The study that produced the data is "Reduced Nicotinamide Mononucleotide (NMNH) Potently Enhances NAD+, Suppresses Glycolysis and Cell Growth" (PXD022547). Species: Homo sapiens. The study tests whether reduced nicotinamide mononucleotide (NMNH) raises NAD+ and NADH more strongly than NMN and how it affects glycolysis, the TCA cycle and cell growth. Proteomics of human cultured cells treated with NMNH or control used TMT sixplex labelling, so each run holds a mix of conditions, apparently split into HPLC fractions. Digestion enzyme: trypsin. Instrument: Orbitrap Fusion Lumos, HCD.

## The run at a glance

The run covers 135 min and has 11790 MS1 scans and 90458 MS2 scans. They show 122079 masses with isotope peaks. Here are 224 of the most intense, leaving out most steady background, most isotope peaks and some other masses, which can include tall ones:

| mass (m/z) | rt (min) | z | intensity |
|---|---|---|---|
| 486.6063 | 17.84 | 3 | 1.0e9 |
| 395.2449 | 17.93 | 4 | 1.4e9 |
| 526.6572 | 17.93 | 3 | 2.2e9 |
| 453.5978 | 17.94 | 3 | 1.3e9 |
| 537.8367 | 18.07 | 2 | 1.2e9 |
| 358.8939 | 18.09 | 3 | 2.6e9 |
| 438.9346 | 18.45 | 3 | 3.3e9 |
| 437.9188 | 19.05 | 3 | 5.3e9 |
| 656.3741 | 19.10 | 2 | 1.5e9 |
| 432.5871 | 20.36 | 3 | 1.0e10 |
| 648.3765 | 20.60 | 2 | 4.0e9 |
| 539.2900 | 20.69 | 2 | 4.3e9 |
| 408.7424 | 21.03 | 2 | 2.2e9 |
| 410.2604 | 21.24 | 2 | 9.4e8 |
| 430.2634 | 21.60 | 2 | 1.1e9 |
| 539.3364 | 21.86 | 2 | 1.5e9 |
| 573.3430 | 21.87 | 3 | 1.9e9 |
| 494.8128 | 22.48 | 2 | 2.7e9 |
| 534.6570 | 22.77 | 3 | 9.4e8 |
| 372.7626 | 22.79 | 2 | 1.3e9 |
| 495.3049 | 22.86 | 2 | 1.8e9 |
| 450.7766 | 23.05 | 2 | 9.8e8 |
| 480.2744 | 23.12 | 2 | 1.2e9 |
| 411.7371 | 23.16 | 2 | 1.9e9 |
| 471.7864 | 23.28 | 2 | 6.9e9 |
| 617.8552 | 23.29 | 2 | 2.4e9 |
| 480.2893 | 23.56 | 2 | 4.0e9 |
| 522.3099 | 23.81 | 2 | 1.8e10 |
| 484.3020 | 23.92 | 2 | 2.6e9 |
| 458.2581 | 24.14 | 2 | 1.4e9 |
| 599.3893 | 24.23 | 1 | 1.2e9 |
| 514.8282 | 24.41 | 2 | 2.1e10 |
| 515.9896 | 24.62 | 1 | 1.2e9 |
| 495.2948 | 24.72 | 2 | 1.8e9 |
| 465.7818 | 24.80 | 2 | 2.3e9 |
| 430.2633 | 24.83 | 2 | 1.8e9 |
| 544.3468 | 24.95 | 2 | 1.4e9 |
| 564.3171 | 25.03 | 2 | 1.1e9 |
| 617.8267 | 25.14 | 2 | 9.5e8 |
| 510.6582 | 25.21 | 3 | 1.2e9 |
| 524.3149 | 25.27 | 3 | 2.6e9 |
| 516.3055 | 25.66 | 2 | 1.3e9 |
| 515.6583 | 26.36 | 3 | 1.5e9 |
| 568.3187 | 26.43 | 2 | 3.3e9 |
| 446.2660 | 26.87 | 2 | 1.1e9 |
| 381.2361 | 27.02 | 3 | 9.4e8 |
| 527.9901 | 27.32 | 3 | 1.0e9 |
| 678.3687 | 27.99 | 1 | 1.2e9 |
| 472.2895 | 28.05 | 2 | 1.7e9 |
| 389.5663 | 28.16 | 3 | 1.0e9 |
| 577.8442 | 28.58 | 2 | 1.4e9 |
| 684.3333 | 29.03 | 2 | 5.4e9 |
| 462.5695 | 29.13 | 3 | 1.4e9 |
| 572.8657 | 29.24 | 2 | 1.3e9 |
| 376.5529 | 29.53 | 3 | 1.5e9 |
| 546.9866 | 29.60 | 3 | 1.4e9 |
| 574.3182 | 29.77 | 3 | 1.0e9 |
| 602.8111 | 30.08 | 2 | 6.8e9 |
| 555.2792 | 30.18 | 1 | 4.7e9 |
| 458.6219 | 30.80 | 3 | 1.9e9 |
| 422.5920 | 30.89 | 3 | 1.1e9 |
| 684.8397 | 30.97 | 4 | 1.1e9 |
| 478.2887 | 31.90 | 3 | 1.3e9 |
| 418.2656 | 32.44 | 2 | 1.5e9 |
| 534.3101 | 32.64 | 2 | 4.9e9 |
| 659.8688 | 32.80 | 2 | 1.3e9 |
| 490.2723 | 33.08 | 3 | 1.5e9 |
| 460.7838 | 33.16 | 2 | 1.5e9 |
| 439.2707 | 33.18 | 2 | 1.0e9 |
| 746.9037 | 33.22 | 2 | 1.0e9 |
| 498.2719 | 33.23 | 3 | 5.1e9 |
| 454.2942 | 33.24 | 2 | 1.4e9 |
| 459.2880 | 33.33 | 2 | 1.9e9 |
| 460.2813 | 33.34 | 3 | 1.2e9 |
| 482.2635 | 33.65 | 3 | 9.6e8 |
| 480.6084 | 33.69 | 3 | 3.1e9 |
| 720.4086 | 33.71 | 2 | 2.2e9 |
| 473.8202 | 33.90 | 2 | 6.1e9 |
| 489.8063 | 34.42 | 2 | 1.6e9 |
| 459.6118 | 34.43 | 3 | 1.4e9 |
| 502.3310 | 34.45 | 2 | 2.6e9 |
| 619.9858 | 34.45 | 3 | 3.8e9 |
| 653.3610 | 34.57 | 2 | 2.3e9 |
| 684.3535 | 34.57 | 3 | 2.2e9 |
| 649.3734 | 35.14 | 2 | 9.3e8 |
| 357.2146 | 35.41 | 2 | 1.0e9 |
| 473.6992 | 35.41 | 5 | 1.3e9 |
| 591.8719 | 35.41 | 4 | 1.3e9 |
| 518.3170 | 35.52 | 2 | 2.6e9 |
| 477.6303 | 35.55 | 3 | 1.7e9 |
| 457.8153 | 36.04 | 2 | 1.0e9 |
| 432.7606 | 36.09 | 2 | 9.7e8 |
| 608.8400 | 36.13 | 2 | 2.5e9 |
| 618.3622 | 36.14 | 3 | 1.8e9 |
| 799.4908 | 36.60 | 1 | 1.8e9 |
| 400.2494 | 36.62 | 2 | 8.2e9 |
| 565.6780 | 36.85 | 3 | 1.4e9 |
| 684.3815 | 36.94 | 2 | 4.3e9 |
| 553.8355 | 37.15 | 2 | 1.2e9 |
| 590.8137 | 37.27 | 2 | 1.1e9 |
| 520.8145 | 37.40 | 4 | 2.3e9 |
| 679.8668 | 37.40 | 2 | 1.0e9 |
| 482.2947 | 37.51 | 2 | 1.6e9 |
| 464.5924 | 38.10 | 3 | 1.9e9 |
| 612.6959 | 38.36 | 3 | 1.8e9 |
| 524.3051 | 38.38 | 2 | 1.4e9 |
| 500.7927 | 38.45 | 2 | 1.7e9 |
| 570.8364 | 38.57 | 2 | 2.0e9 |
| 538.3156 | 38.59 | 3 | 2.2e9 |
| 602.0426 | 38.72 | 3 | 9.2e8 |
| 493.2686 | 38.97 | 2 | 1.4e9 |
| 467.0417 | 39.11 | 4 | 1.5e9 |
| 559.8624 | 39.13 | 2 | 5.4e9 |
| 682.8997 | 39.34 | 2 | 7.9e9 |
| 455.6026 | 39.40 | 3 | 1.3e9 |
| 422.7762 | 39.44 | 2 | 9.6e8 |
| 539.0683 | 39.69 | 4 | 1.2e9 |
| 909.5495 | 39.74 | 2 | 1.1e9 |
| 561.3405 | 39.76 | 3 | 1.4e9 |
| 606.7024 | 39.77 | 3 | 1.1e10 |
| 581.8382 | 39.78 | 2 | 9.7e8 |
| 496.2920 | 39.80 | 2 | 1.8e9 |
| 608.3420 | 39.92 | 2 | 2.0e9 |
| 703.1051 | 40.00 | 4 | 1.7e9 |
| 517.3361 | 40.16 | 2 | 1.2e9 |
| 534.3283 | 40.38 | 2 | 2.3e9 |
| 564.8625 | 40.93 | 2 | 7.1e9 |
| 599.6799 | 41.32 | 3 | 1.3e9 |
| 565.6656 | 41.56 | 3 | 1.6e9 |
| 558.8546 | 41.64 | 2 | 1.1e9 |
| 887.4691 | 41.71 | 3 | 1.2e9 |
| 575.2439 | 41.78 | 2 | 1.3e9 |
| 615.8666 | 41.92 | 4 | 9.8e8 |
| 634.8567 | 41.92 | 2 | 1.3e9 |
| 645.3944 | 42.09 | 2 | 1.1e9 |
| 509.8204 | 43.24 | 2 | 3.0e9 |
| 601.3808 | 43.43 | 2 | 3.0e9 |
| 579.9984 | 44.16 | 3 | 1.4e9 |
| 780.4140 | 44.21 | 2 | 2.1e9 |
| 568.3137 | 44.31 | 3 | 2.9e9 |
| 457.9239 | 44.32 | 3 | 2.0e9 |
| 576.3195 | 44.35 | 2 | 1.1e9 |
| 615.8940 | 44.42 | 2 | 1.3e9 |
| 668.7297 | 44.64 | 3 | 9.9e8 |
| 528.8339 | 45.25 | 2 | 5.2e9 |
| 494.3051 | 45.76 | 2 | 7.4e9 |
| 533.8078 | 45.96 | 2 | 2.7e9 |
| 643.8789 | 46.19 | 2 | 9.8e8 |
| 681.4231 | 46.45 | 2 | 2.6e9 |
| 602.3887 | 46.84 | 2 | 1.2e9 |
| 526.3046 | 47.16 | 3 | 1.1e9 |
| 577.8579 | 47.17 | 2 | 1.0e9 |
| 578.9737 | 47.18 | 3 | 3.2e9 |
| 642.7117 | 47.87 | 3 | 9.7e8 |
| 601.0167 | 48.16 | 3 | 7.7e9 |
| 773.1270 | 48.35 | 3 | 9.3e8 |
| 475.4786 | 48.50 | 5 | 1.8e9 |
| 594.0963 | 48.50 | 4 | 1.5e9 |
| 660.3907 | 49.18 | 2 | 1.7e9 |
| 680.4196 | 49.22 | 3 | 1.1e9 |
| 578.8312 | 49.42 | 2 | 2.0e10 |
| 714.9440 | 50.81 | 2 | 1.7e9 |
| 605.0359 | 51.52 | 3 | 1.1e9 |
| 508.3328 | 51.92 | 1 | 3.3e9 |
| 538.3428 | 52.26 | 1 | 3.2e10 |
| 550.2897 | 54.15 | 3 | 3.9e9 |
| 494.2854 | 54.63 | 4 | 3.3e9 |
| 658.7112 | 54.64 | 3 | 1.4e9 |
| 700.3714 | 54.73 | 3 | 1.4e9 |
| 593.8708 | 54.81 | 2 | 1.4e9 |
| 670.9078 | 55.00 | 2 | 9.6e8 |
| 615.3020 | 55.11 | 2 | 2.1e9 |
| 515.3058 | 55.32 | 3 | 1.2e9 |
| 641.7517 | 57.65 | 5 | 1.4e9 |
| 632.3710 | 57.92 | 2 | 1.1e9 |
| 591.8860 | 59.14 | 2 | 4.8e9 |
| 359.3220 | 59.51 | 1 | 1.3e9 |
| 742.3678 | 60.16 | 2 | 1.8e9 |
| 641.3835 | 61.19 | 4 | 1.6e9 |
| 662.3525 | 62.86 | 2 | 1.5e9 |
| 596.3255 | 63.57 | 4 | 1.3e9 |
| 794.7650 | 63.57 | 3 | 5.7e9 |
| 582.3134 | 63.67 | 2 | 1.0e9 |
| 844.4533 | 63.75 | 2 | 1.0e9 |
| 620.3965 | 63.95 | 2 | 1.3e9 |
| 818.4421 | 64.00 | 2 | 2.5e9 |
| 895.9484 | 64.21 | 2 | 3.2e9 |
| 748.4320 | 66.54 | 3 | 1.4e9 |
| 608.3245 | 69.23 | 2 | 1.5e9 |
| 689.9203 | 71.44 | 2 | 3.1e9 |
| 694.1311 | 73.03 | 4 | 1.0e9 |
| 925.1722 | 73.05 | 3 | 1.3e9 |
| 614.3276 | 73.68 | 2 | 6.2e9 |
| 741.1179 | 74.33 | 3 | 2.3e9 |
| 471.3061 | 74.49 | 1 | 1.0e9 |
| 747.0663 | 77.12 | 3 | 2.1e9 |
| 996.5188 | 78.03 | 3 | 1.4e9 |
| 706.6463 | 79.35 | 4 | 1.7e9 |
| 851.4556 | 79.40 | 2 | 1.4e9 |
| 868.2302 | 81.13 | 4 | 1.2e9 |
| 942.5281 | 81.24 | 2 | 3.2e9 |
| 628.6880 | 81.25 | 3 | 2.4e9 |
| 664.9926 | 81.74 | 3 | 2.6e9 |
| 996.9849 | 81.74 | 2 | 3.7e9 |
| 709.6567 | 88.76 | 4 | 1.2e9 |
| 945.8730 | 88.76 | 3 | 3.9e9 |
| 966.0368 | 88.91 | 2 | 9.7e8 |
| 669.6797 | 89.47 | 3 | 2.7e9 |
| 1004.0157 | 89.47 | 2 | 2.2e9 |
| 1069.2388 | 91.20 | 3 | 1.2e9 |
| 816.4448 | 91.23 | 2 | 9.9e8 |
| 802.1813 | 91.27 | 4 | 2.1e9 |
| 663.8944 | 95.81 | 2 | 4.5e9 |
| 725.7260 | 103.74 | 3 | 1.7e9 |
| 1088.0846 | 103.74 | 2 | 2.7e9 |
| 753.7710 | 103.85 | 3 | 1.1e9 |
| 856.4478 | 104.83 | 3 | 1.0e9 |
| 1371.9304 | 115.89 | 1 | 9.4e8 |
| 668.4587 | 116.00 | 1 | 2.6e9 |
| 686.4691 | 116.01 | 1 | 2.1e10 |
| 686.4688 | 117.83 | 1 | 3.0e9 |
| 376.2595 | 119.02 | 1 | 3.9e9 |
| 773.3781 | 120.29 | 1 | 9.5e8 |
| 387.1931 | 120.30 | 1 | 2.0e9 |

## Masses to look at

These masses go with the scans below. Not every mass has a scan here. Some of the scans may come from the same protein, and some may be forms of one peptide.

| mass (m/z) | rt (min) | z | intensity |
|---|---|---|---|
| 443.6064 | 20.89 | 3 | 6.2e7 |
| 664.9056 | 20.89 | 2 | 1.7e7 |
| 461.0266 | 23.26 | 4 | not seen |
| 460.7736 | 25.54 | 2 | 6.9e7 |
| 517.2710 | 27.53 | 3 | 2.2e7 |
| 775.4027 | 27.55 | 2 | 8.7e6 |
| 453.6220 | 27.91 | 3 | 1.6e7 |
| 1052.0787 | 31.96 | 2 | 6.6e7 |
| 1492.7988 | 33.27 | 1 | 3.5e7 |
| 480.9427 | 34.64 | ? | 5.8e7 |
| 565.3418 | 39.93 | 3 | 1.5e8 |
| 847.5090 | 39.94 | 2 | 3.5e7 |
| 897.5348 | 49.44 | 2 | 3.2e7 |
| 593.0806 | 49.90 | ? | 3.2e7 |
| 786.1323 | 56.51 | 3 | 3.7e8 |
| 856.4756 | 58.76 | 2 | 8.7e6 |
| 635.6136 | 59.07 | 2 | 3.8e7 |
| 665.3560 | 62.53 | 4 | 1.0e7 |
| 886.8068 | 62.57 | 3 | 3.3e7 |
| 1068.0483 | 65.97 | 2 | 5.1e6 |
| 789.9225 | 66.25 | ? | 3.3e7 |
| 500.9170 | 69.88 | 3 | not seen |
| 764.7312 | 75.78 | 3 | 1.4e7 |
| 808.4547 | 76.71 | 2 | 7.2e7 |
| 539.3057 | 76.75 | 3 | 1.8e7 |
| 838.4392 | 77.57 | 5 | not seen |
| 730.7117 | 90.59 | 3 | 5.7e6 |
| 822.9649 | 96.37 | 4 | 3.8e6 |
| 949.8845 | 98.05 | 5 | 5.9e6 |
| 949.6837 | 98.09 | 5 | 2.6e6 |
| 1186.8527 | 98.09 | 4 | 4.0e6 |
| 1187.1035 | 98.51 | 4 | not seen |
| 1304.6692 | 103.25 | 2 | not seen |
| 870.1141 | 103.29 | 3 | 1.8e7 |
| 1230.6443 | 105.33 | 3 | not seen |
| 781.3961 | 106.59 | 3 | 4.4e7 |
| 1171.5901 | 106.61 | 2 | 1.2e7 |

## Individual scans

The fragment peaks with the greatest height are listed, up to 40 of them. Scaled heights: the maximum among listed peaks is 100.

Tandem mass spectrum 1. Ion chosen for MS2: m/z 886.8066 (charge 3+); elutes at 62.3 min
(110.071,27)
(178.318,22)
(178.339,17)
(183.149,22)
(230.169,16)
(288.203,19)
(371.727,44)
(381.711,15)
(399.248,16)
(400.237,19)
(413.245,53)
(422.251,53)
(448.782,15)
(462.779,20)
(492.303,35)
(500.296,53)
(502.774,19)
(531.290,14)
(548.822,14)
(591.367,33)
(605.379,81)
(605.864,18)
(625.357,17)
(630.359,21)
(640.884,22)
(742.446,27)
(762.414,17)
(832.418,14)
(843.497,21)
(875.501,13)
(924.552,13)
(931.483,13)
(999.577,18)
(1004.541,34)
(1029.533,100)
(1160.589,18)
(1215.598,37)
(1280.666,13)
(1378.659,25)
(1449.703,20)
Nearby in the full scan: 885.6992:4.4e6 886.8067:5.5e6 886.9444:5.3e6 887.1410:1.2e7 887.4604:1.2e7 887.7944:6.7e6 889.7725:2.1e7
Peak identities: y2 +LR 288.203; y10 1029.533; y12 +GE 1215.598; y13 +Y 1378.659; y14 +A 1449.703; b2 +(tmt)-YV 492.303; b4 +IH 742.446; b4^2 371.727; b5 +T 843.497; b5^2 422.251; b7 +VG 999.577; b7^2 500.296; b8^2 +P 548.822; b10^2 +IA 640.884; b5-H2O^2 413.245; b6-H2O 924.552; b6-H2O^2 462.779; Imm-H 110.071; cleaved tag 230.169
Candidate: (tmt)-YVIHTVGPIAYGEPSASQAAELR (99%)
Probably co-isolated: (tmt)-FTFHLEPQAQATQVSDVPATSR [z=3] - y5 531.290; b3 625.357; y6 630.359; b4 762.414; y8 832.418; b5 875.501; y9 931.483; b6 1004.541; y11 1160.589

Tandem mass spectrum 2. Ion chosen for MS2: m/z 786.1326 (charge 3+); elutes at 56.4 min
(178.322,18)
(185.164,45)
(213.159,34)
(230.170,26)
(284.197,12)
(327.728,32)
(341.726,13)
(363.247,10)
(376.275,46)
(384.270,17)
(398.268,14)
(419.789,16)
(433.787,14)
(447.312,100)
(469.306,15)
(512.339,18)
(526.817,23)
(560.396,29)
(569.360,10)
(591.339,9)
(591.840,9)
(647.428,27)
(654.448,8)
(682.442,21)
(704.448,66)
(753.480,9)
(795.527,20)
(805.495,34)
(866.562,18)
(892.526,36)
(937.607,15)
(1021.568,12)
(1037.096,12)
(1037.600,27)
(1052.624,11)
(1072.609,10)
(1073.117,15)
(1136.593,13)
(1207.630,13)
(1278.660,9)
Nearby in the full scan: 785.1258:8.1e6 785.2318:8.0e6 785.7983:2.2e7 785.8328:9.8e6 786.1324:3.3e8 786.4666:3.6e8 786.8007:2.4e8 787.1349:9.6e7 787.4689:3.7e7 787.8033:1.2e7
Peak identities: nothing assigned
Candidate: no confident match

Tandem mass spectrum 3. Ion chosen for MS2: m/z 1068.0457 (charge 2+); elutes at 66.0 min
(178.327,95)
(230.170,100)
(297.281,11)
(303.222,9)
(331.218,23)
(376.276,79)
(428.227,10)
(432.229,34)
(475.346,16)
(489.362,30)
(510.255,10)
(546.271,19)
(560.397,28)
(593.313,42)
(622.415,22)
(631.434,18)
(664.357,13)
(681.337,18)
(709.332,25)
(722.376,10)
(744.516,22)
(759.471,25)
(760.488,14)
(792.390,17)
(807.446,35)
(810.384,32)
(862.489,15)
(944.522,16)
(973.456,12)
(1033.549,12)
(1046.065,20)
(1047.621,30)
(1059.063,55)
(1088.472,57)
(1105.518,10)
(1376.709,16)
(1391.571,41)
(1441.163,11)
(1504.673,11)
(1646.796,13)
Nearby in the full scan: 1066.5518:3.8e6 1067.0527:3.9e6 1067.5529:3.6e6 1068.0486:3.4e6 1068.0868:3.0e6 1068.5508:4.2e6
Peak identities: y1 +K(tmt) 376.276; y2 +I 489.362; y3 +A 560.397; y4 +A 631.434; y5 +L 744.516; y8 +TSD 1047.621; b2 +(tmt)-SD 432.229; b4 +GG 546.271; b5 +Y 709.332; b6 +T 810.384; b7 +Y 973.456; b8 +D 1088.472; b11 +TSD 1391.571; b12 +L 1504.673; a5 681.337; cleaved tag 230.170
Candidate: (tmt)-SDGGYTYDTSDLAAIK(tmt) (99%)

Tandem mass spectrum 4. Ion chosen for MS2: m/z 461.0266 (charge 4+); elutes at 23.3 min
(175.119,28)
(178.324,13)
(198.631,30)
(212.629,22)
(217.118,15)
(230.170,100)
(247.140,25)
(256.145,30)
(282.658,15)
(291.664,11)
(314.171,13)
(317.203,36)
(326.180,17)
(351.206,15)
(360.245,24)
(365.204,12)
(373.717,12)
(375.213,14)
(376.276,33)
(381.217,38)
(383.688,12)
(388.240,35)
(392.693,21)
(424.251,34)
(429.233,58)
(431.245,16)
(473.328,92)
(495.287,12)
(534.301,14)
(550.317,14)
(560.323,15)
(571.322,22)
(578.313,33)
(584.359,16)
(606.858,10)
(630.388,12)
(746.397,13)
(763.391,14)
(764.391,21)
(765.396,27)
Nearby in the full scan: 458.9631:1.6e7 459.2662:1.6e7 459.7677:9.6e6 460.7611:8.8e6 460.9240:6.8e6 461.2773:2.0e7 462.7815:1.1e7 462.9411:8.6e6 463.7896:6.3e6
Peak identities: y1 +K(tmt) 376.276; y2 +P 473.328; y7^2 630.388; b2 +(tmt)-GH 424.251; b2^2 212.629; b3^2 +S 256.145; b4^2 +A 291.664; b6^2 +SD 392.693; b7^2 +K(tmt) 571.322; b7^3 381.217; y3-NH3 584.359; b3-H2O^2 247.140; b4-H2O^2 282.658; b6-H2O^2 383.688; internal SDK(tmt) 560.323; cleaved tag 230.170
Candidate: (tmt)-GHSASDK(tmt)VQPK(tmt) (99%)

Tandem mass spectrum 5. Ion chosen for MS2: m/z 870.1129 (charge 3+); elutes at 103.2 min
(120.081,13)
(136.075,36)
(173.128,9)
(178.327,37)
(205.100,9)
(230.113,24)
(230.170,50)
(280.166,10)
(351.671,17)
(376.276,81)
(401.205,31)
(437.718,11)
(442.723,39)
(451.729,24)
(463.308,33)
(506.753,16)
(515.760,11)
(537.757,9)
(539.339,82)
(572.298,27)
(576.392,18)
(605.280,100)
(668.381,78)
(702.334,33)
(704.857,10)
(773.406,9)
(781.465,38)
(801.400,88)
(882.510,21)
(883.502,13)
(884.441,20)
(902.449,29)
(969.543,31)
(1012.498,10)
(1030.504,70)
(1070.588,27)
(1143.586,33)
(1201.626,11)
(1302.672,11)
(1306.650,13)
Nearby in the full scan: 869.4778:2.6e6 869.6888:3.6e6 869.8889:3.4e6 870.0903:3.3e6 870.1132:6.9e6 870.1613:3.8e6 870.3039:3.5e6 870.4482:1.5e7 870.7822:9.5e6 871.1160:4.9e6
Peak identities: y1 +K(tmt) 376.276; y2 +Y 539.339; y3 +E 668.381; y4 +L 781.465; y5 +T 882.510; y6 +S 969.543; y7 +T 1070.588; y8 +M 1201.626; y9 +T 1302.672; b3 +(tmt)-EMD 605.280; b4 +P 702.334; b5 +V 801.400; b6 +T 902.449; b7 +Q 1030.504; b8 +L 1143.586; b9 +Y 1306.650; b6-H2O 884.441; b7-H2O 1012.498; a5 773.406; internal TQ 230.113; Imm-Y 136.075; cleaved tag 230.170
Candidate: (tmt)-EMDPVTQLYTMTSTLEYK(tmt) (99%)

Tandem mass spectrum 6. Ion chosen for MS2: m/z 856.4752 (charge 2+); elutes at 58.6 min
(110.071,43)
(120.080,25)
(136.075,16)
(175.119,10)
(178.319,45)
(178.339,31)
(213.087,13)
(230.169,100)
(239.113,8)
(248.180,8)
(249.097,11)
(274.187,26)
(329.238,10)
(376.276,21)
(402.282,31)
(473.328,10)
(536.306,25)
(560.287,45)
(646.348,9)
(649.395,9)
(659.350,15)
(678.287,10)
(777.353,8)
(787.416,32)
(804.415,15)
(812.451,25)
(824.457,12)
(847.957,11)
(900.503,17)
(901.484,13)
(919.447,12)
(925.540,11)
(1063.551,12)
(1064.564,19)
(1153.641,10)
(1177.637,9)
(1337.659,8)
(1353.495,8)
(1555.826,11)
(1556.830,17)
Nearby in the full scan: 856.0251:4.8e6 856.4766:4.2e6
Peak identities: y1 +K(tmt) 376.276; y2 +C(cam) 536.306; y3 +I 649.395; y4 +Y 812.451; y5 +I 925.540; b4 560.287; b5 +V 659.350; b6 +Q 787.416; b7 +I 900.503; b8 +Y 1063.551; precursor-NH3^2 847.957; Imm-Y 136.075; cleaved tag 230.169
Candidate: (tmt)-GGTDVQIYIC(cam)K(tmt) (99%)

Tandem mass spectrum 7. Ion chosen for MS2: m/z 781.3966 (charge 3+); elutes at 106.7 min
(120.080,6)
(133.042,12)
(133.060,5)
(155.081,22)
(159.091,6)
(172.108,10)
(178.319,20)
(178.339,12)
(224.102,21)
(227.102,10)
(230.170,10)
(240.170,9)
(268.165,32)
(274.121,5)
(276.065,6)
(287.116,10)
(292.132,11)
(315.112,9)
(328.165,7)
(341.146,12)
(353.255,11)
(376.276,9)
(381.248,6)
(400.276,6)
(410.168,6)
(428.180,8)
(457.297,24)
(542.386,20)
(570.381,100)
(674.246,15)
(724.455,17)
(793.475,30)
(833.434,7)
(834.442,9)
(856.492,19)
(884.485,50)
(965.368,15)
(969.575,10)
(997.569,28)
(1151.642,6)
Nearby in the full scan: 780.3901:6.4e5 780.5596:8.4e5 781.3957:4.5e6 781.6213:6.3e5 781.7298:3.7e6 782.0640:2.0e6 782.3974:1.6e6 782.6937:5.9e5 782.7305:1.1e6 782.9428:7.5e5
Peak identities: y2 +C(cam)I 292.132; y8 965.368; b2 +(tmt)-GL 400.276; b3 +G 457.297; b4 +L 570.381; b6 +PG 724.455; b7 +C(cam) 884.485; b8 +I 997.569; b10 +PG 1151.642; y2-H2O 274.121; a4 542.386; a7 856.492; a8 969.575; internal PG 155.081; internal PE 227.102; internal GLP 268.165; internal DC(cam) 276.065; internal PGC(cam) 315.112; internal PEN 341.146; internal LGLP 381.248; internal PENS 428.180; internal PENSMD 674.246; Imm-C(cam) 133.042; cleaved tag 230.170
Candidate: (tmt)-GLGLPGC(cam)IPGLLPENSMDC(cam)I (90%)

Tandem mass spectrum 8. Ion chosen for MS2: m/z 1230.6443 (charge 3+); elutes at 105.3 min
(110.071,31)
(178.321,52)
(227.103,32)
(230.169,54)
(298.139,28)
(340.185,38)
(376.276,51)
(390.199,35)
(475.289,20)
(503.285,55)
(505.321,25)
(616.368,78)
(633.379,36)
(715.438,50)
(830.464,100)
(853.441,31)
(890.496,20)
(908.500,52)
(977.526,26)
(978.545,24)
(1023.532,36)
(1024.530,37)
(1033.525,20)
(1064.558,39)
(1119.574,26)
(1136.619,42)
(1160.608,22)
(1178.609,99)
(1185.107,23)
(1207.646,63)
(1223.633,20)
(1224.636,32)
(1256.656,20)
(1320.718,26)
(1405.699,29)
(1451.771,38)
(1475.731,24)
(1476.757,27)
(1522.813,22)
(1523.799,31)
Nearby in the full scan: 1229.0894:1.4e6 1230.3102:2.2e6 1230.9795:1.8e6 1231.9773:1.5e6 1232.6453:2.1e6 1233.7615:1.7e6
Peak identities: y1 +K(tmt) 376.276; y2 +E 505.321; y3 +Q 633.379; y5 +QF 908.500; y6 +D 1023.532; y7 +L 1136.619; y8 +A 1207.646; y9 +L 1320.718; y10 +M 1451.771; y11 +A 1522.813; b1 +(tmt)-C(cam) 390.199; b2 +L 503.285; b3 +I 616.368; b4 +V 715.438; b5 +D 830.464; b6 +F 977.526; b7 +S 1064.558; b8 +N 1178.609; b11 +PEA 1475.731; y5-H2O 890.496; y7-NH3 1119.574; b8-H2O 1160.608; b16-NH3^2 1024.530; a2 475.289; internal PE 227.103; internal PEA 298.139; internal PLE 340.185; Imm-H 110.071; cleaved tag 230.169
Candidate: (tmt)-C(cam)LIVDFSNPEAPLEIHTAMLALDQFQEK(tmt) as its M+2 isotope (99%)

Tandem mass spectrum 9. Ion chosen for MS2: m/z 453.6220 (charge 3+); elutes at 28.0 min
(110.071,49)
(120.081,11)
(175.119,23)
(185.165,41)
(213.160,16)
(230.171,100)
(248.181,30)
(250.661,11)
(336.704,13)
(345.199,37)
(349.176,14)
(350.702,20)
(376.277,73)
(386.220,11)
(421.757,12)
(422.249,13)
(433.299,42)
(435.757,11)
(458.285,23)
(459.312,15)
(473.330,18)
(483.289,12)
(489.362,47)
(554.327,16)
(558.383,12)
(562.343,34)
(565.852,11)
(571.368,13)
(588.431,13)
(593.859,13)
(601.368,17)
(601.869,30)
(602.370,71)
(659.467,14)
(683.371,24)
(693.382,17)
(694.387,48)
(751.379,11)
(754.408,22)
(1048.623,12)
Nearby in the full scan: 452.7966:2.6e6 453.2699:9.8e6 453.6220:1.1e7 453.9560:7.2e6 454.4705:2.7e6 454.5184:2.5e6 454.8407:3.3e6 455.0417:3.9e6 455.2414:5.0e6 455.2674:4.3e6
Peak identities: y1 +K(tmt) 376.277; y2 +L 489.362; y3 +V 588.431; y4 +A 659.467; b2^2 +(tmt)-NR 250.661; b4^2 +AE 350.702; b5^2 +A 386.220; b6^2 +V 435.757; b2-NH3 483.289; b3-NH3 554.327; b4-NH3 683.371; b5-NH3 754.408; cleaved tag 230.171
Candidate: (tmt)-NRAEAVLK(tmt) (99%)

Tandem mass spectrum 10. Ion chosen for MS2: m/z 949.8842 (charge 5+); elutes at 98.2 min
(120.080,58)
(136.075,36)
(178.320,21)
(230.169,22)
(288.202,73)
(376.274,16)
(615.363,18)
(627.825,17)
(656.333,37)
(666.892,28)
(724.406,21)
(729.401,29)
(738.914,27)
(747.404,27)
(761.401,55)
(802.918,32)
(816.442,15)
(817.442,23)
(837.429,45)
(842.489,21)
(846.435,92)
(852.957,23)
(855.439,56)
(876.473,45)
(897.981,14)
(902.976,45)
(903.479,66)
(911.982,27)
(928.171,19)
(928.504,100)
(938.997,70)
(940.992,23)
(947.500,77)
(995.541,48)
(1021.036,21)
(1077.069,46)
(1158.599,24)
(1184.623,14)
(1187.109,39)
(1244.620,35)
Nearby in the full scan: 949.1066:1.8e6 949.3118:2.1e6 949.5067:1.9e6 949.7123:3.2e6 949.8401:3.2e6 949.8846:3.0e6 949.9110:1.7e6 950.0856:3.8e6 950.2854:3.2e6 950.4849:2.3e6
Peak identities: y2 +LR 288.202; y9^2 666.892; y10^2 +D 724.406; y12^2 +AD 817.442; y13^2 +A 852.957; y14^2 +T 903.479; y15^2 +A 938.997; y16^2 +L 995.541; y17^2 +Y 1077.069; y18^2 +Y 1158.599; y19^2 +G 1187.109; y20^2 +N(deam) 1244.620; b4 615.363; b5 +N 729.401; b6 +F 876.473; b10^2 627.825; b11^2 +G 656.333; b13^2 +PI 761.401; b15^2 +TS 855.439; b16^2 +I 911.982; b17^2 +A 947.500; b18^2 +F 1021.036; b14-H2O^2 802.918; b15-H2O^2 846.435; b16-H2O^2 902.976; Imm-F 120.080; Imm-Y 136.075; cleaved tag 230.169
Candidate: (tmt)-TNVANFPGHSGPITSIAFSEN(deam)GYYLATAADDSSVK(tmt)LWDLR as its M+1 isotope (90%)

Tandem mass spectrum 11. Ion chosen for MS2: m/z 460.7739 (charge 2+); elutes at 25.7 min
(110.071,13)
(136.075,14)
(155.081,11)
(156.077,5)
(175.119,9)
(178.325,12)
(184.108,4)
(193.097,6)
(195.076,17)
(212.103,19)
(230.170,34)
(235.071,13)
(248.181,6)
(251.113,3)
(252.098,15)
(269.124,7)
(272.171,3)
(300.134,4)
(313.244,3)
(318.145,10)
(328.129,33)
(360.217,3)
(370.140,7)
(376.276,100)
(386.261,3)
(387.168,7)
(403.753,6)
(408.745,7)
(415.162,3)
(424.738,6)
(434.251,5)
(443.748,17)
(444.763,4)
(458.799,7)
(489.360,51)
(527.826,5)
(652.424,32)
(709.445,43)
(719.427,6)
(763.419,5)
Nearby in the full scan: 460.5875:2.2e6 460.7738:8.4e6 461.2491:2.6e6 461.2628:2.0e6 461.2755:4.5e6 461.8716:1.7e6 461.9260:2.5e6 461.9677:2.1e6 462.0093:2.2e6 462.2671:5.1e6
Peak identities: nothing assigned
Candidate: no peptide assigned

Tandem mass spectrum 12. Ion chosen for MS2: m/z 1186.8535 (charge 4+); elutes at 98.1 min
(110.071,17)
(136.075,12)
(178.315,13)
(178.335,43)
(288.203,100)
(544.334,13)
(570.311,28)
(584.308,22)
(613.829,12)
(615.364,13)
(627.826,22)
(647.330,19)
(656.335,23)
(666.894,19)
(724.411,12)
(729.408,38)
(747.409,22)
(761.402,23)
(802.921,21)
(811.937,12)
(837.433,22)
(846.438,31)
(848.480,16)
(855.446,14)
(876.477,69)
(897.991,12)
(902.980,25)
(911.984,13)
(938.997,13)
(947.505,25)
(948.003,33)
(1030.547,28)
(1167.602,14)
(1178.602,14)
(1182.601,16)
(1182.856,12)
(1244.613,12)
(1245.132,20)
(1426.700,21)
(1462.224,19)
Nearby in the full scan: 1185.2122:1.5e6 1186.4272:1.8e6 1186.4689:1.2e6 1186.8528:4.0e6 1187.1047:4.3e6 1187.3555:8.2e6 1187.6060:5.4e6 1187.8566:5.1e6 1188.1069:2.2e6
Peak identities: y2 +LR 288.203; y9^2 666.894; y10^2 +D 724.411; y15^2 938.997; y20^2 1244.613; b3 +(tmt)-TNV 544.334; b4 +A 615.364; b5 +N 729.408; b6 +F 876.477; b8 +PG 1030.547; b9 +H 1167.602; b9^2 584.308; b10^2 +S 627.826; b11^2 +G 656.335; b13^2 +PI 761.402; b14^2 +T 811.937; b15^2 +S 855.446; b16^2 +I 911.984; b17^2 +A 947.505; y19-NH3^2 1178.602; b11-H2O^2 647.330; b14-H2O^2 802.921; b15-H2O^2 846.438; b16-H2O^2 902.980; a6 848.480; precursor-NH3^4 1182.601; Imm-H 110.071; Imm-Y 136.075; b17^2 13C 948.003; precursor-NH3^4 13C 1182.856
Candidate: (tmt)-TNVANFPGHSGPITSIAFSEN(deam)GYYLATAADDSSVK(tmt)LWDLR (90%)

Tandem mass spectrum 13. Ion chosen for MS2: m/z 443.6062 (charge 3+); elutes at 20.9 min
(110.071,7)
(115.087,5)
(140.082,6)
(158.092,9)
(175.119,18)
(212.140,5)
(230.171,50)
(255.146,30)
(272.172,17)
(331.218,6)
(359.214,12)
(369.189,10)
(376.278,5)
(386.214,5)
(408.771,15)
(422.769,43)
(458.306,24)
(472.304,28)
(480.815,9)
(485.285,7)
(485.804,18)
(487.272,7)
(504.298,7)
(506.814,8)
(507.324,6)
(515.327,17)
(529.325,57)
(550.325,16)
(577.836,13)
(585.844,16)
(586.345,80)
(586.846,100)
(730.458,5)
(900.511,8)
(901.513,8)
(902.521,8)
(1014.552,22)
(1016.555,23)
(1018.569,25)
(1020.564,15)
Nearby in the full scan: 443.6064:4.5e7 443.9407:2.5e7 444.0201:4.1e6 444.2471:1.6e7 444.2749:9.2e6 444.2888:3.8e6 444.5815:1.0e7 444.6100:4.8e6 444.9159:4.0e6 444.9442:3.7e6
Peak identities: y1 +R 175.119; y2 +P 272.172; y3 +N 386.214; y4 +V 485.285; y6^2 +QK(tmt) 485.804; b1 +(tmt)-E 359.214; b2 +Q 487.272; b3^2 +K(tmt) 422.769; b4^2 +V 472.304; b5^2 +N 529.325; y1-NH3 158.092; y2-NH3 255.146; y3-NH3 369.189; a1 331.218; cleaved tag 230.171
Candidate: (tmt)-EQK(tmt)VNPR (99%)

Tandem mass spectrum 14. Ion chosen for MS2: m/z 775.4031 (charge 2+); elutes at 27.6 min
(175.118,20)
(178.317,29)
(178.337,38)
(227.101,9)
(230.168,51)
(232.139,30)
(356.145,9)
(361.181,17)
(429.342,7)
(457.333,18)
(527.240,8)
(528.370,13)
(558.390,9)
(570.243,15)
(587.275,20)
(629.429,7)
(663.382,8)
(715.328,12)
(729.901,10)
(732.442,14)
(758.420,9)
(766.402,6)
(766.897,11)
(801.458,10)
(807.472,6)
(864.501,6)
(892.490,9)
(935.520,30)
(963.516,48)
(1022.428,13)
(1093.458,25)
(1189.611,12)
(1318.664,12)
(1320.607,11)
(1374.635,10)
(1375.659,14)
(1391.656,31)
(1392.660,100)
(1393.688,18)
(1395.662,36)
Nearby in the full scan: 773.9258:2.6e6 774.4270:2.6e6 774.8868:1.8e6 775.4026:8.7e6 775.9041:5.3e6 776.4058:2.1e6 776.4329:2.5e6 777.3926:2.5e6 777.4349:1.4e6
Peak identities: y1 +R 175.118; y2 +G 232.139; y3 +E 361.181; y5 +PE 587.275; y7 +GA 715.328; y9 +FC(cam) 1022.428; y10 +A 1093.458; b2 +K(tmt)V 457.333; b3 +A 528.370; b6 +FC(cam)G 892.490; b7 +A 963.516; b9 +PE 1189.611; b10 +E 1318.664; b11 +G 1375.659; y5-NH3 570.243; a2 429.342; precursor-H2O^2 766.402; precursor-NH3^2 766.897; internal PEE 356.145; cleaved tag 230.168
Candidate: K(tmt)VAFC(cam)GAPEEGR (75%) or (tmt)-KVAFC(cam)GAPEEGR (20%)
Too few site-determining ions to place the modification firmly.

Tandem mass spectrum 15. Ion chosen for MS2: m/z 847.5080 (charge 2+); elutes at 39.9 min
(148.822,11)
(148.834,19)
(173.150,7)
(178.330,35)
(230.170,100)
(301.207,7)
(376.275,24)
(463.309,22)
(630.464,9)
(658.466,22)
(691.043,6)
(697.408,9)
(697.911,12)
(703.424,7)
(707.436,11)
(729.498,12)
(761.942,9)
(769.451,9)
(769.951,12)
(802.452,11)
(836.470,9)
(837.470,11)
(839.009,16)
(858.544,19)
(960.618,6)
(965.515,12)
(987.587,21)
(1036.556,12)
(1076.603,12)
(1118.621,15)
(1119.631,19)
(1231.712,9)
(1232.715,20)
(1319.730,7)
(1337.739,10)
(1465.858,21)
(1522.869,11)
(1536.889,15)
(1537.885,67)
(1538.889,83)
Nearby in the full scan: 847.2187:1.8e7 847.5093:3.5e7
Peak identities: y1 +K(tmt) 376.275; y2 +S 463.309; y4 +ML 707.436; y5 +E 836.470; y6 +E 965.515; y7 +A 1036.556; y8^2 +K(tmt) 697.408; b1 +(tmt)-A 301.207; b2 +K(tmt) 658.466; b3 +A 729.498; b4 +E 858.544; b5 +E 987.587; b6 +M 1118.621; b7 +L 1231.712; a2 630.464; cleaved tag 230.170; y8^2 13C 697.911; b6 13C 1119.631
Candidate: (tmt)-AK(tmt)AEEMLSK(tmt) (99%)

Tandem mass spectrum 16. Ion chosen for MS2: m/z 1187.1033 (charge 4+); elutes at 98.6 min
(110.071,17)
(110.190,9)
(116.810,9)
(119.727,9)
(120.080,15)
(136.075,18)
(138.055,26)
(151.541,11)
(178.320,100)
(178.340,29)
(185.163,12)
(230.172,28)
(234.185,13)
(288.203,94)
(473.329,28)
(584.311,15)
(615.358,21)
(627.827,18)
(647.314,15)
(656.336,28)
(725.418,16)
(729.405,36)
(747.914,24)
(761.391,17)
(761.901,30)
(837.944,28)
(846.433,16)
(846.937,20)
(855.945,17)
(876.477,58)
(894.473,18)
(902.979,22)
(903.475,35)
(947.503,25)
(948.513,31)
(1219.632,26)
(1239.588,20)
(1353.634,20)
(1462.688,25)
Peak identities: y2 +LR 288.203; y14^2 903.475; b4 615.358; b5 +N 729.405; b6 +F 876.477; b9^2 +PGH 584.311; b10^2 +S 627.827; b11^2 +G 656.336; b13^2 +PI 761.391; b17^2 947.503; y14-H2O^2 894.473; b15-H2O^2 846.433; b15-NH3^2 846.937; b16-H2O^2 902.979; Imm-H 110.071; Imm-F 120.080; Imm-Y 136.075; cleaved tag 230.172
Candidate: (tmt)-TNVANFPGHSGPITSIAFSEN(deam)GYYLATAADDSSVK(tmt)LWDLR as its M+1 isotope (90%)

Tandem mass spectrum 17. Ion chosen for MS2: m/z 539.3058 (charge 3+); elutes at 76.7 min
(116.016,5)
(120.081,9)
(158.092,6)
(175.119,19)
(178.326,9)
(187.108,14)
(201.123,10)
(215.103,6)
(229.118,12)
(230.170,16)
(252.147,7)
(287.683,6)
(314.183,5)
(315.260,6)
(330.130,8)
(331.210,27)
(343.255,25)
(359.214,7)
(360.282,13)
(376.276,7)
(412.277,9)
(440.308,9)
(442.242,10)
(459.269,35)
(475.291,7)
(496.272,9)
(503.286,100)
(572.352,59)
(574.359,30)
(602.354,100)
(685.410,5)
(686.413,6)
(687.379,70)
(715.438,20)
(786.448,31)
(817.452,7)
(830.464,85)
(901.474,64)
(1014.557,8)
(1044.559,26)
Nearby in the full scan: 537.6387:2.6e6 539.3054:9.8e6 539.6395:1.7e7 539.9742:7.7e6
Peak identities: y1 +R 175.119; y3 +GV 331.210; y4 +Q 459.269; y5 +L 572.352; y6 +D 687.379; y7 +V 786.448; y8 +D 901.474; y9 +L 1014.557; b1 +(tmt)-I 343.255; b2 +C(cam) 503.286; b3 +V 602.354; b4 +L 715.438; b5 +D 830.464; b7 +VD 1044.559; y1-NH3 158.092; y3-NH3 314.183; y4-NH3 442.242; a1 315.260; a2 475.291; a3 574.359; internal DV-CO 187.108; internal LD-CO 201.123; internal DV 215.103; internal LD 229.118; internal DVD 330.130; cleaved tag 230.170
Candidate: (tmt)-IC(cam)VLDVDLQGVR (99%)

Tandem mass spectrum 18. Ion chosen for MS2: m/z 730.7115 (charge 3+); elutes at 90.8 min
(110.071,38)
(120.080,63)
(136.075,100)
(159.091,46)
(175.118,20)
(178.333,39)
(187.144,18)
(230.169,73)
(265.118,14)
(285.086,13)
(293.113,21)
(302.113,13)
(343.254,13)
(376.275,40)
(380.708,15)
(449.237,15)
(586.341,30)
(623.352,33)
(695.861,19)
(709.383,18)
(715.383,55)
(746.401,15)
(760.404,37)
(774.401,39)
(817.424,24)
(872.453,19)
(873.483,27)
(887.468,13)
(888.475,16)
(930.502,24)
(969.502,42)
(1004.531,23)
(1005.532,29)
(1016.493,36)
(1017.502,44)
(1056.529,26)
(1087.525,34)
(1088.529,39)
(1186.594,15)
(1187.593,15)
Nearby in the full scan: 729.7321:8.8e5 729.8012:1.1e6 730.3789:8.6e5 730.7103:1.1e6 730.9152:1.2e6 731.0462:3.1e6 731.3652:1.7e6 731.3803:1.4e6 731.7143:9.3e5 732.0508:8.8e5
Peak identities: y1 +R 175.118; y5 623.352; y6 +H 760.404; y6^2 380.708; y7 +L 873.483; y8 +M 1004.531; b1 +(tmt)-L 343.254; b3 +QD 586.341; b4 +E 715.383; b6 +WD 1016.493; b7 +A 1087.525; b8 +V 1186.594; internal WD 302.113; internal SFTL 449.237; Imm-H 110.071; Imm-F 120.080; Imm-W 159.091; cleaved tag 230.169; y8 13C 1005.532; b6 13C 1017.502; b7 13C 1088.529; b8 13C 1187.593
Candidate: (tmt)-LQDEWDAVMLHSFTLR (99%)

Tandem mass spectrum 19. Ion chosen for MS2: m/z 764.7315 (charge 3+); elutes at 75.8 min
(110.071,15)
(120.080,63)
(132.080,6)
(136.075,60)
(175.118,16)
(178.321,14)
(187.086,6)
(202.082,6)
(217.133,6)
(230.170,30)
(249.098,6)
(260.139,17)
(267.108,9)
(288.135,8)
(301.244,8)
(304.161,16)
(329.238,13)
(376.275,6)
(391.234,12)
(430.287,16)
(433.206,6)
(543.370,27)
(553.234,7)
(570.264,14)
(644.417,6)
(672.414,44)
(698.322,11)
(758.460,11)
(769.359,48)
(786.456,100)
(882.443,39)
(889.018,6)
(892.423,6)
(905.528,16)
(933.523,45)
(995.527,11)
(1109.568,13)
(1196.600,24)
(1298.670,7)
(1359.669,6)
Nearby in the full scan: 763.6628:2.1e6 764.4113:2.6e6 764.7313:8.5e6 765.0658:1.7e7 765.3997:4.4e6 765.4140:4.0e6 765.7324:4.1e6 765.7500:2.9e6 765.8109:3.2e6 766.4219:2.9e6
Peak identities: y1 +R 175.118; y2 +E 304.161; y3 +E 433.206; y4 +H 570.264; y5 +Q 698.322; y6 +A 769.359; y7 +I 882.443; y8 +L 995.527; y9 +N 1109.568; y10 +S 1196.600; y11 +Y 1359.669; b1 +(tmt)-V 329.238; b2 +T 430.287; b3 +L 543.370; b4 +E 672.414; b5 +N 786.456; b6 +F 933.523; y4-NH3 553.234; a1 301.244; a4 644.417; a5 758.460; a6 905.528; internal SN 202.082; internal HE-H2O 249.098; internal HE 267.108; Imm-H 110.071; Imm-F 120.080; Imm-Y 136.075; cleaved tag 230.170
Candidate: (tmt)-VTLENFYSNLIAQHEER (99%)

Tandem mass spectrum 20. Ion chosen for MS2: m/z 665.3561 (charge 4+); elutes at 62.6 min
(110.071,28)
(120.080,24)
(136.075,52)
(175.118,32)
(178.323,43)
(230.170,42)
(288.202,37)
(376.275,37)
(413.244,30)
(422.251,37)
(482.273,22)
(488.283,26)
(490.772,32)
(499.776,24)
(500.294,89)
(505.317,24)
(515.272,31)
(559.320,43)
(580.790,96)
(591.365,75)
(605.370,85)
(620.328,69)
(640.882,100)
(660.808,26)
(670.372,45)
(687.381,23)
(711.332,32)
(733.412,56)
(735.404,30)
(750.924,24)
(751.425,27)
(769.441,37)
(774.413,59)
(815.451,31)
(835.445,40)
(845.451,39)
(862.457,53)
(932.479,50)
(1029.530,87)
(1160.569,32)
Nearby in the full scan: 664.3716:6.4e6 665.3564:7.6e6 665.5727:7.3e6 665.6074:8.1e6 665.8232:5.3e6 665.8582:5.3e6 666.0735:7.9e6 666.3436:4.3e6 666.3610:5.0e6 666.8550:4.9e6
Same neutral mass as scan 1, in a different charge state and at about the same time. The peaks in common include scan 1's b5^2, b7^2, b10^2, y2 and y10.
Peak identities: y1 +R 175.118; y2 +L 288.202; y4 +AE 488.283; y5 +A 559.320; y6 +Q 687.381; y7 +S 774.413; y8 +A 845.451; y9 +S 932.479; y10 +P 1029.530; y10^2 515.272; b5^2 422.251; b7^2 +VG 500.294; b9^2 +PI 605.370; b10^2 +A 640.882; b12^2 +YG 750.924; b13^2 +E 815.451; b5-H2O^2 413.244; Imm-H 110.071; Imm-Y 136.075; cleaved tag 230.170; b12^2 13C 751.425
Candidate: (tmt)-YVIHTVGPIAYGEPSASQAAELR (99%)
Probably co-isolated: (tmt)-MTGTLETQFTC(cam)PFC(cam)NHEK(tmt) [z=4] - y1 376.275; y2 505.317; b4 620.328; b5 733.412; b6 862.457; y7 1160.569

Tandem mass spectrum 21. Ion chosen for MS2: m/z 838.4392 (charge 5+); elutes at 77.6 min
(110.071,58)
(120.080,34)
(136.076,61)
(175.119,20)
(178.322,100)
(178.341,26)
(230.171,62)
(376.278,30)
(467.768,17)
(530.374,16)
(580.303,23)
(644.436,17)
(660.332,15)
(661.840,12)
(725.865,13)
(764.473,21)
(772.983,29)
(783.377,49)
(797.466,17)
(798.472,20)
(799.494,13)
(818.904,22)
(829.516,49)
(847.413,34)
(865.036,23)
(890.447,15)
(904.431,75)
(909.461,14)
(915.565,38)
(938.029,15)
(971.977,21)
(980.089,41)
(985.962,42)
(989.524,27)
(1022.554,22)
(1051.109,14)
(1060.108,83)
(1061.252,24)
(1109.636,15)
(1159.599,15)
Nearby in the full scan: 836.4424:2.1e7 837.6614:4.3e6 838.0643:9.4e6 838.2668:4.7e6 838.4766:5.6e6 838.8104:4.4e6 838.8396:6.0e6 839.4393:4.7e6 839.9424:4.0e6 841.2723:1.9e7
Peak identities: y1 +R 175.119; y5^2 530.374; y7^2 +VE 644.436; y9^2 +QE 772.983; y10^2 +L 829.516; y11^2 +A 865.036; y12^2 +T 915.565; y13^2 +E 980.089; y14^2 +C(cam) 1060.108; y15^2 +V 1109.636; b7 909.461; b8 +L 1022.554; b9 +H 1159.599; b9^2 580.303; b10^2 +Y 661.840; b11^2 +Q 725.865; b12^2 +D 783.377; b13^2 +A 818.904; b14^2 +G 847.413; b15^2 +N 904.431; b16^2 +Y 985.962; y9-NH3^2 764.473; y14-H2O^2 1051.109; Imm-H 110.071; Imm-F 120.080; Imm-Y 136.076; cleaved tag 230.171
Candidate: (tmt)-SSPSFSSLHYQDAGNYVC(cam)ETALQEVEGLK(tmt)K(tmt)R (99%)

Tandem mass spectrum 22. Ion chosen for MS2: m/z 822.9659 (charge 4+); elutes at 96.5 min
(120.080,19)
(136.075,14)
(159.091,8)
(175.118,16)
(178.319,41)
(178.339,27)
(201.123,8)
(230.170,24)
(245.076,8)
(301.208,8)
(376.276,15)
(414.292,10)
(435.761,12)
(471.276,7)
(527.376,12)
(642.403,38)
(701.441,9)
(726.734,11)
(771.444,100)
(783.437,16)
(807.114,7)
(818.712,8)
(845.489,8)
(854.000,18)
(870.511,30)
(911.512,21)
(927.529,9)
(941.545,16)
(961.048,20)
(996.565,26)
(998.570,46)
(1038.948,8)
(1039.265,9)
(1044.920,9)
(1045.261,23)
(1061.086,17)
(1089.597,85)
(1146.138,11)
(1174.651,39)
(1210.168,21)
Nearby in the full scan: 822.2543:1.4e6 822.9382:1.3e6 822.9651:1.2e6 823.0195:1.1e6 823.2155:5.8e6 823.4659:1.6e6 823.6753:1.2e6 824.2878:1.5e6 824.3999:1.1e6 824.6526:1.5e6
Peak identities: y1 +R 175.118; y10^2 854.000; y11^2 +D 911.512; y12^2 +V 961.048; y13^2 +A 996.565; y14^2 +E 1061.086; y15^2 +G 1089.597; y15^3 726.734; y16^2 +L 1146.138; y17^2 +G 1174.651; y17^3 783.437; y18^2 +A 1210.168; y18^3 807.114; b1 +(tmt)-A 301.208; b2 +I 414.292; b3 +L 527.376; b4 +D 642.403; b5 +E 771.444; b6 +V 870.511; b7 +A 941.545; b8 +G 998.570; y10-NH3^2 845.489; precursor-NH3^4 818.712; internal DE 245.076; Imm-F 120.080; cleaved tag 230.170
Candidate: (tmt)-AILDEVAGLGEAVDELNQK(tmt)K(tmt)EGFR (99%)

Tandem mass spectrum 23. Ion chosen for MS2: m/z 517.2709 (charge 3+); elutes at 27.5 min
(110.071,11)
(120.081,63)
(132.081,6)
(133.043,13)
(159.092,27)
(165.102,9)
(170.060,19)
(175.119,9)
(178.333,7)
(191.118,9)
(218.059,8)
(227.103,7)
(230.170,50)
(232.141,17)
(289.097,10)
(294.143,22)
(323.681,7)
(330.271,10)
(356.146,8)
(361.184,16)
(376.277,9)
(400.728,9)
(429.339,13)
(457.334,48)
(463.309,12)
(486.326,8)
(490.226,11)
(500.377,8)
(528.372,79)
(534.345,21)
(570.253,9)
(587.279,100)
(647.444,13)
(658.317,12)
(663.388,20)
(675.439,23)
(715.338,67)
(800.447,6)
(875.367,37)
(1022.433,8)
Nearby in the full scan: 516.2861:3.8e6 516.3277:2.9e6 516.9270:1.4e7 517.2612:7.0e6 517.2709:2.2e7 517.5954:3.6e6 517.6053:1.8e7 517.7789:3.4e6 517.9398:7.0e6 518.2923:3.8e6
Peak identities: y1 +R 175.119; y2 +G 232.141; y3 +E 361.184; y4 +E 490.226; y5 +P 587.279; y5^2 294.143; y6 +A 658.317; y7 +G 715.338; y8 +C(cam) 875.367; y9 +F 1022.433; b2 +K(tmt)V 457.334; b3 +A 528.372; b4 +F 675.439; y5-NH3 570.253; a1 330.271; a2 429.339; a3 500.377; a4 647.444; internal C(cam)G 218.059; internal PE 227.103; internal C(cam)GA 289.097; internal PEE 356.146; Imm-F 120.081; Imm-C(cam) 133.043; cleaved tag 230.170
Candidate: K(tmt)VAFC(cam)GAPEEGR (98%)

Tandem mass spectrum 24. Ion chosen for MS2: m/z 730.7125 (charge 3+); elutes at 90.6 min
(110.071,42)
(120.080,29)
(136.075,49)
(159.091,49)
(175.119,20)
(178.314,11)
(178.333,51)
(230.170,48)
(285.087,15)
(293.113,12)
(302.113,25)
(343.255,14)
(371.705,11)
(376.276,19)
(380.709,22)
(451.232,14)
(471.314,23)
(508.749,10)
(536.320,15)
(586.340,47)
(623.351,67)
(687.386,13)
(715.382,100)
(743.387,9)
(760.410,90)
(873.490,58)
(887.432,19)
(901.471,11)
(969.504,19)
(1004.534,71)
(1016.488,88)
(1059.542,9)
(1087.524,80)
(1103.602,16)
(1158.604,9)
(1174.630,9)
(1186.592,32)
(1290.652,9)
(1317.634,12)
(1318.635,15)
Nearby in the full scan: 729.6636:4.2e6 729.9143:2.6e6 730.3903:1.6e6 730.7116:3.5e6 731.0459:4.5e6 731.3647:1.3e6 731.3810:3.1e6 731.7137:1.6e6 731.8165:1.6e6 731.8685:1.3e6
Same precursor as scan 18 and at about the same time. The peaks in common include that scan's b7, b8, y1, y5, y6, y6^2, y7 and y8.
Peak identities: y1 +R 175.119; y4 +FTL 536.320; y5 +S 623.351; y6 +H 760.410; y6^2 380.709; y7 +L 873.490; y8 +M 1004.534; y9 +V 1103.602; y10 +A 1174.630; b1 +(tmt)-L 343.255; b2 +Q 471.314; b3 +D 586.340; b4 +E 715.382; b6 +WD 1016.488; b7 +A 1087.524; b8 +V 1186.592; b9 +M 1317.634; y6-NH3 743.387; y6-H2O^2 371.705; a4 687.386; a8 1158.604; internal WD 302.113; Imm-H 110.071; Imm-F 120.080; Imm-W 159.091; cleaved tag 230.170; b9 13C 1318.635
Candidate: (tmt)-LQDEWDAVMLHSFTLR (99%)

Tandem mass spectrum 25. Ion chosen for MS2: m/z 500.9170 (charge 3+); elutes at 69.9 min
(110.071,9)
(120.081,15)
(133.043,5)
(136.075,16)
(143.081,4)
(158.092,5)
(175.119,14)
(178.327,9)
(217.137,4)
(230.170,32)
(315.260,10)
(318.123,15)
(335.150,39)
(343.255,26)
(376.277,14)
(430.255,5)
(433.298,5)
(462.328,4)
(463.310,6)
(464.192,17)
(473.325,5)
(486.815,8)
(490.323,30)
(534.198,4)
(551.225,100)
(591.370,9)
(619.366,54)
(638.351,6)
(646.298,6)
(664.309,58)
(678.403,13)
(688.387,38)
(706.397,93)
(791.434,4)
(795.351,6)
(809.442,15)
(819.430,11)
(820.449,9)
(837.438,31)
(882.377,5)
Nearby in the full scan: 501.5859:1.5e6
Peak identities: y1 +R 175.119; y2 +C(cam) 335.150; y3 +E 464.192; y4 +S 551.225; y5 +L 664.309; y6 +M 795.351; y7 +S 882.377; b1 +(tmt)-L 343.255; b2 +F 490.323; b3 +E 619.366; b4 +S 706.397; b5 +M 837.438; y1-NH3 158.092; y2-NH3 318.123; y4-NH3 534.198; y5-H2O 646.298; b4-H2O 688.387; b5-H2O 819.430; a1 315.260; a2 462.328; a3 591.370; a4 678.403; a5 809.442; Imm-F 120.081; Imm-C(cam) 133.043; cleaved tag 230.170
Candidate: (tmt)-LFESMLSEC(cam)R (99%)

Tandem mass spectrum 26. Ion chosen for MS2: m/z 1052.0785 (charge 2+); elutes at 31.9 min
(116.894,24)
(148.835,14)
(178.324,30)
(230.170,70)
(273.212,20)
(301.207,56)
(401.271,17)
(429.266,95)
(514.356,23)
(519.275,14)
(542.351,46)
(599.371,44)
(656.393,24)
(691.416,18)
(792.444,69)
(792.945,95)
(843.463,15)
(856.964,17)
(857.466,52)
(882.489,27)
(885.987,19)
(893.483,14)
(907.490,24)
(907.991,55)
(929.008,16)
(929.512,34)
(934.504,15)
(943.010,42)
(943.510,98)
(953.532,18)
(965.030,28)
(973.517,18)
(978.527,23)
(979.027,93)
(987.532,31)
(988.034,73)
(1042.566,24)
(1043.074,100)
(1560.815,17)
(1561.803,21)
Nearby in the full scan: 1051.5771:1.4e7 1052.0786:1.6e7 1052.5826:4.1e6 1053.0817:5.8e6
Peak identities: nothing assigned
Candidate: not identified

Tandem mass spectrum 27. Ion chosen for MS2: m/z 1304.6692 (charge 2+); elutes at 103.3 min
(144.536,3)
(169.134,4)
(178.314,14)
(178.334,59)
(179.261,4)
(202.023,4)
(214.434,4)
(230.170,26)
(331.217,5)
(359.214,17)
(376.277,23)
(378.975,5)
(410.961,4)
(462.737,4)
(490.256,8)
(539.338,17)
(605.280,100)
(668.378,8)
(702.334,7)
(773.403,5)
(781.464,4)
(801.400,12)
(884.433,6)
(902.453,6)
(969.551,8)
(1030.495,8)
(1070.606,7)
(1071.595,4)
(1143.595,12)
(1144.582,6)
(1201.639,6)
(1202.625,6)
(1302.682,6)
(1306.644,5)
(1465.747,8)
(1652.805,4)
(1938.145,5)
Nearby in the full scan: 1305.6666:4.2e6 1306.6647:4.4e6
Same neutral mass as scan 5, in a different charge state and at about the same time. Recurring here: scan 5's y1, y2, y3, y4, y6, y7, y8 and y9.
Peak identities: y1 +K(tmt) 376.277; y2 +Y 539.338; y3 +E 668.378; y4 +L 781.464; y6 +ST 969.551; y7 +T 1070.606; y8 +M 1201.639; y9 +T 1302.682; y10 +Y 1465.747; b1 +(tmt)-E 359.214; b2 +M 490.256; b3 +D 605.280; b4 +P 702.334; b5 +V 801.400; b6 +T 902.453; b7 +Q 1030.495; b8 +L 1143.595; b9 +Y 1306.644; b6-H2O 884.433; a1 331.217; a5 773.403; cleaved tag 230.170
Candidate: (tmt)-EMDPVTQLYTMTSTLEYK(tmt) (99%)

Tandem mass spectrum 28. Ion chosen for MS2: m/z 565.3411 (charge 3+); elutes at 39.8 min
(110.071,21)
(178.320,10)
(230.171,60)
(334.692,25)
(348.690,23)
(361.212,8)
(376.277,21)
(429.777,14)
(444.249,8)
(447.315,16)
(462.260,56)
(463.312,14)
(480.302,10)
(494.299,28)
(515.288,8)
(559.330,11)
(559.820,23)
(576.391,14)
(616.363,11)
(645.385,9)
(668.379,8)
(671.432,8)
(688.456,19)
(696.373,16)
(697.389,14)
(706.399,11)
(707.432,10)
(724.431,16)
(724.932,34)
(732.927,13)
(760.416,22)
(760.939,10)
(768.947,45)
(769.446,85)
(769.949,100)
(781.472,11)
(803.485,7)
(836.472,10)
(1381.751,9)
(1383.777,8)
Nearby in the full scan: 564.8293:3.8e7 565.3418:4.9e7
Same neutral mass as scan 15, in a different charge state and at about the same time. Shared peaks include that scan's y1, y2, y4 and y5.
Peak identities: y1 +K(tmt) 376.277; y2 +S 463.312; y3 +L 576.391; y4 +M 707.432; y5 +E 836.472; b4^2 429.777; b5^2 +E 494.299; b6^2 +M 559.820; b7^2 +L 616.363; cleaved tag 230.171
Candidate: (tmt)-AK(tmt)AEEMLSK(tmt) (99%)

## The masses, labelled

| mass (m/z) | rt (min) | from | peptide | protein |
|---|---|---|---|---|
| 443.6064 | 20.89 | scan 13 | (tmt)-EQK(tmt)VNPR | RARS1 |
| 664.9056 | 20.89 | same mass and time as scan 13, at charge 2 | (tmt)-EQK(tmt)VNPR | RARS1 |
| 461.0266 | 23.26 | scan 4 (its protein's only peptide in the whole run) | (tmt)-GHSASDK(tmt)VQPK(tmt) | ORC2 (rests on one peptide) |
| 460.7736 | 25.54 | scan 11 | not assigned | - |
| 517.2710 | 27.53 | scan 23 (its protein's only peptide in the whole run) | K(tmt)VAFC(cam)GAPEEGR | ALDH16A1 (rests on one peptide) |
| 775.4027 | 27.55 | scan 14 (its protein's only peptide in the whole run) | K(tmt)VAFC(cam)GAPEEGR (site uncertain) | ALDH16A1 (rests on one peptide) |
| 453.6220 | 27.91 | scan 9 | (tmt)-NRAEAVLK(tmt) | UBA6 |
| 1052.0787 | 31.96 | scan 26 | not assigned | - |
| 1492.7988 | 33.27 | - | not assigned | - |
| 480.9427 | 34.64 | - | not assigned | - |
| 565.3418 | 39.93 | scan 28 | (tmt)-AK(tmt)AEEMLSK(tmt) | GRB2 |
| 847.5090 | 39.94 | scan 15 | (tmt)-AK(tmt)AEEMLSK(tmt) | GRB2 |
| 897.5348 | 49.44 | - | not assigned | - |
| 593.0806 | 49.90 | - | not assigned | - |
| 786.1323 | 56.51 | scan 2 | not assigned | - |
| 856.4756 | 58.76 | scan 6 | (tmt)-GGTDVQIYIC(cam)K(tmt) | PRPF19 |
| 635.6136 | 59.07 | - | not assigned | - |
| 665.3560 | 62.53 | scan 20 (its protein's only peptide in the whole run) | (tmt)-YVIHTVGPIAYGEPSASQAAELR | MACROD1 (rests on one peptide) |
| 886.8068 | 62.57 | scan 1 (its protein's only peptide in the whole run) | (tmt)-YVIHTVGPIAYGEPSASQAAELR | MACROD1 (rests on one peptide) |
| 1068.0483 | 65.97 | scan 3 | (tmt)-SDGGYTYDTSDLAAIK(tmt) | RARS1 |
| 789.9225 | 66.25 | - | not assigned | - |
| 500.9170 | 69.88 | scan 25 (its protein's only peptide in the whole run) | (tmt)-LFESMLSEC(cam)R | SRP68 (rests on one peptide) |
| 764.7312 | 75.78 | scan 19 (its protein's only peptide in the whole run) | (tmt)-VTLENFYSNLIAQHEER | STK38 (rests on one peptide) |
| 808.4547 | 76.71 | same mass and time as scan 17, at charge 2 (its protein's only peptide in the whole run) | (tmt)-IC(cam)VLDVDLQGVR | GUK1 (rests on one peptide) |
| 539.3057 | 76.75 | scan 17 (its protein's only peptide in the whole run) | (tmt)-IC(cam)VLDVDLQGVR | GUK1 (rests on one peptide) |
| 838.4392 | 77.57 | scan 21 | (tmt)-SSPSFSSLHYQDAGNYVC(cam)ETALQEVEGLK(tmt)K(tmt)R | ALCAM |
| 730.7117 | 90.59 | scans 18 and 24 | (tmt)-LQDEWDAVMLHSFTLR | PRPF19 |
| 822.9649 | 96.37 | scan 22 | (tmt)-AILDEVAGLGEAVDELNQK(tmt)K(tmt)EGFR | SYNE1 |
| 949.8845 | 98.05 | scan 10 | (tmt)-TNVANFPGHSGPITSIAFSEN(deam)GYYLATAADDSSVK(tmt)LWDLR as its M+1 isotope | PRPF19 |
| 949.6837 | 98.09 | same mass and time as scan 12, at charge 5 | (tmt)-TNVANFPGHSGPITSIAFSEN(deam)GYYLATAADDSSVK(tmt)LWDLR | PRPF19 |
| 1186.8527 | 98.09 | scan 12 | (tmt)-TNVANFPGHSGPITSIAFSEN(deam)GYYLATAADDSSVK(tmt)LWDLR | PRPF19 |
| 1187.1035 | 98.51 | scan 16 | (tmt)-TNVANFPGHSGPITSIAFSEN(deam)GYYLATAADDSSVK(tmt)LWDLR as its M+1 isotope | PRPF19 |
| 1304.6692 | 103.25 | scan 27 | (tmt)-EMDPVTQLYTMTSTLEYK(tmt) | ALCAM |
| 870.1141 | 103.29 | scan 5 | (tmt)-EMDPVTQLYTMTSTLEYK(tmt) | ALCAM |
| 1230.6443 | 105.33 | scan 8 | (tmt)-C(cam)LIVDFSNPEAPLEIHTAMLALDQFQEK(tmt) as its M+2 isotope | UBA6 |
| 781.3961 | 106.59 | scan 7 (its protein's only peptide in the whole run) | (tmt)-GLGLPGC(cam)IPGLLPENSMDC(cam)I | ASF1B (rests on one peptide) |
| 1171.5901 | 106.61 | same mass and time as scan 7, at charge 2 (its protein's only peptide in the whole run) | (tmt)-GLGLPGC(cam)IPGLLPENSMDC(cam)I | ASF1B (rests on one peptide) |

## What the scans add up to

- Scans 3 and 13: 2 peptides of Arginine--tRNA ligase, cytoplasmic (RARS1, P54136). These scans cover residues 129-135 and 378-393 of its 660 residues.
- Scans 5, 21 and 27: 2 peptides of CD166 antigen (ALCAM, Q13740). These scans cover residues 191-208 and 375-405 of its 583 residues.
- Scans 6, 10, 12, 16, 18 and 24: 3 peptides of Pre-mRNA-processing factor 19 (PRPF19, Q9UMS4). These scans cover residues 78-93, 383-422 and 453-463 of its 504 residues.
- Scans 8 and 9: 2 peptides of Ubiquitin-like modifier-activating enzyme 6 (UBA6, A0AVT1). These scans cover residues 117-124 and 311-338 of its 1052 residues.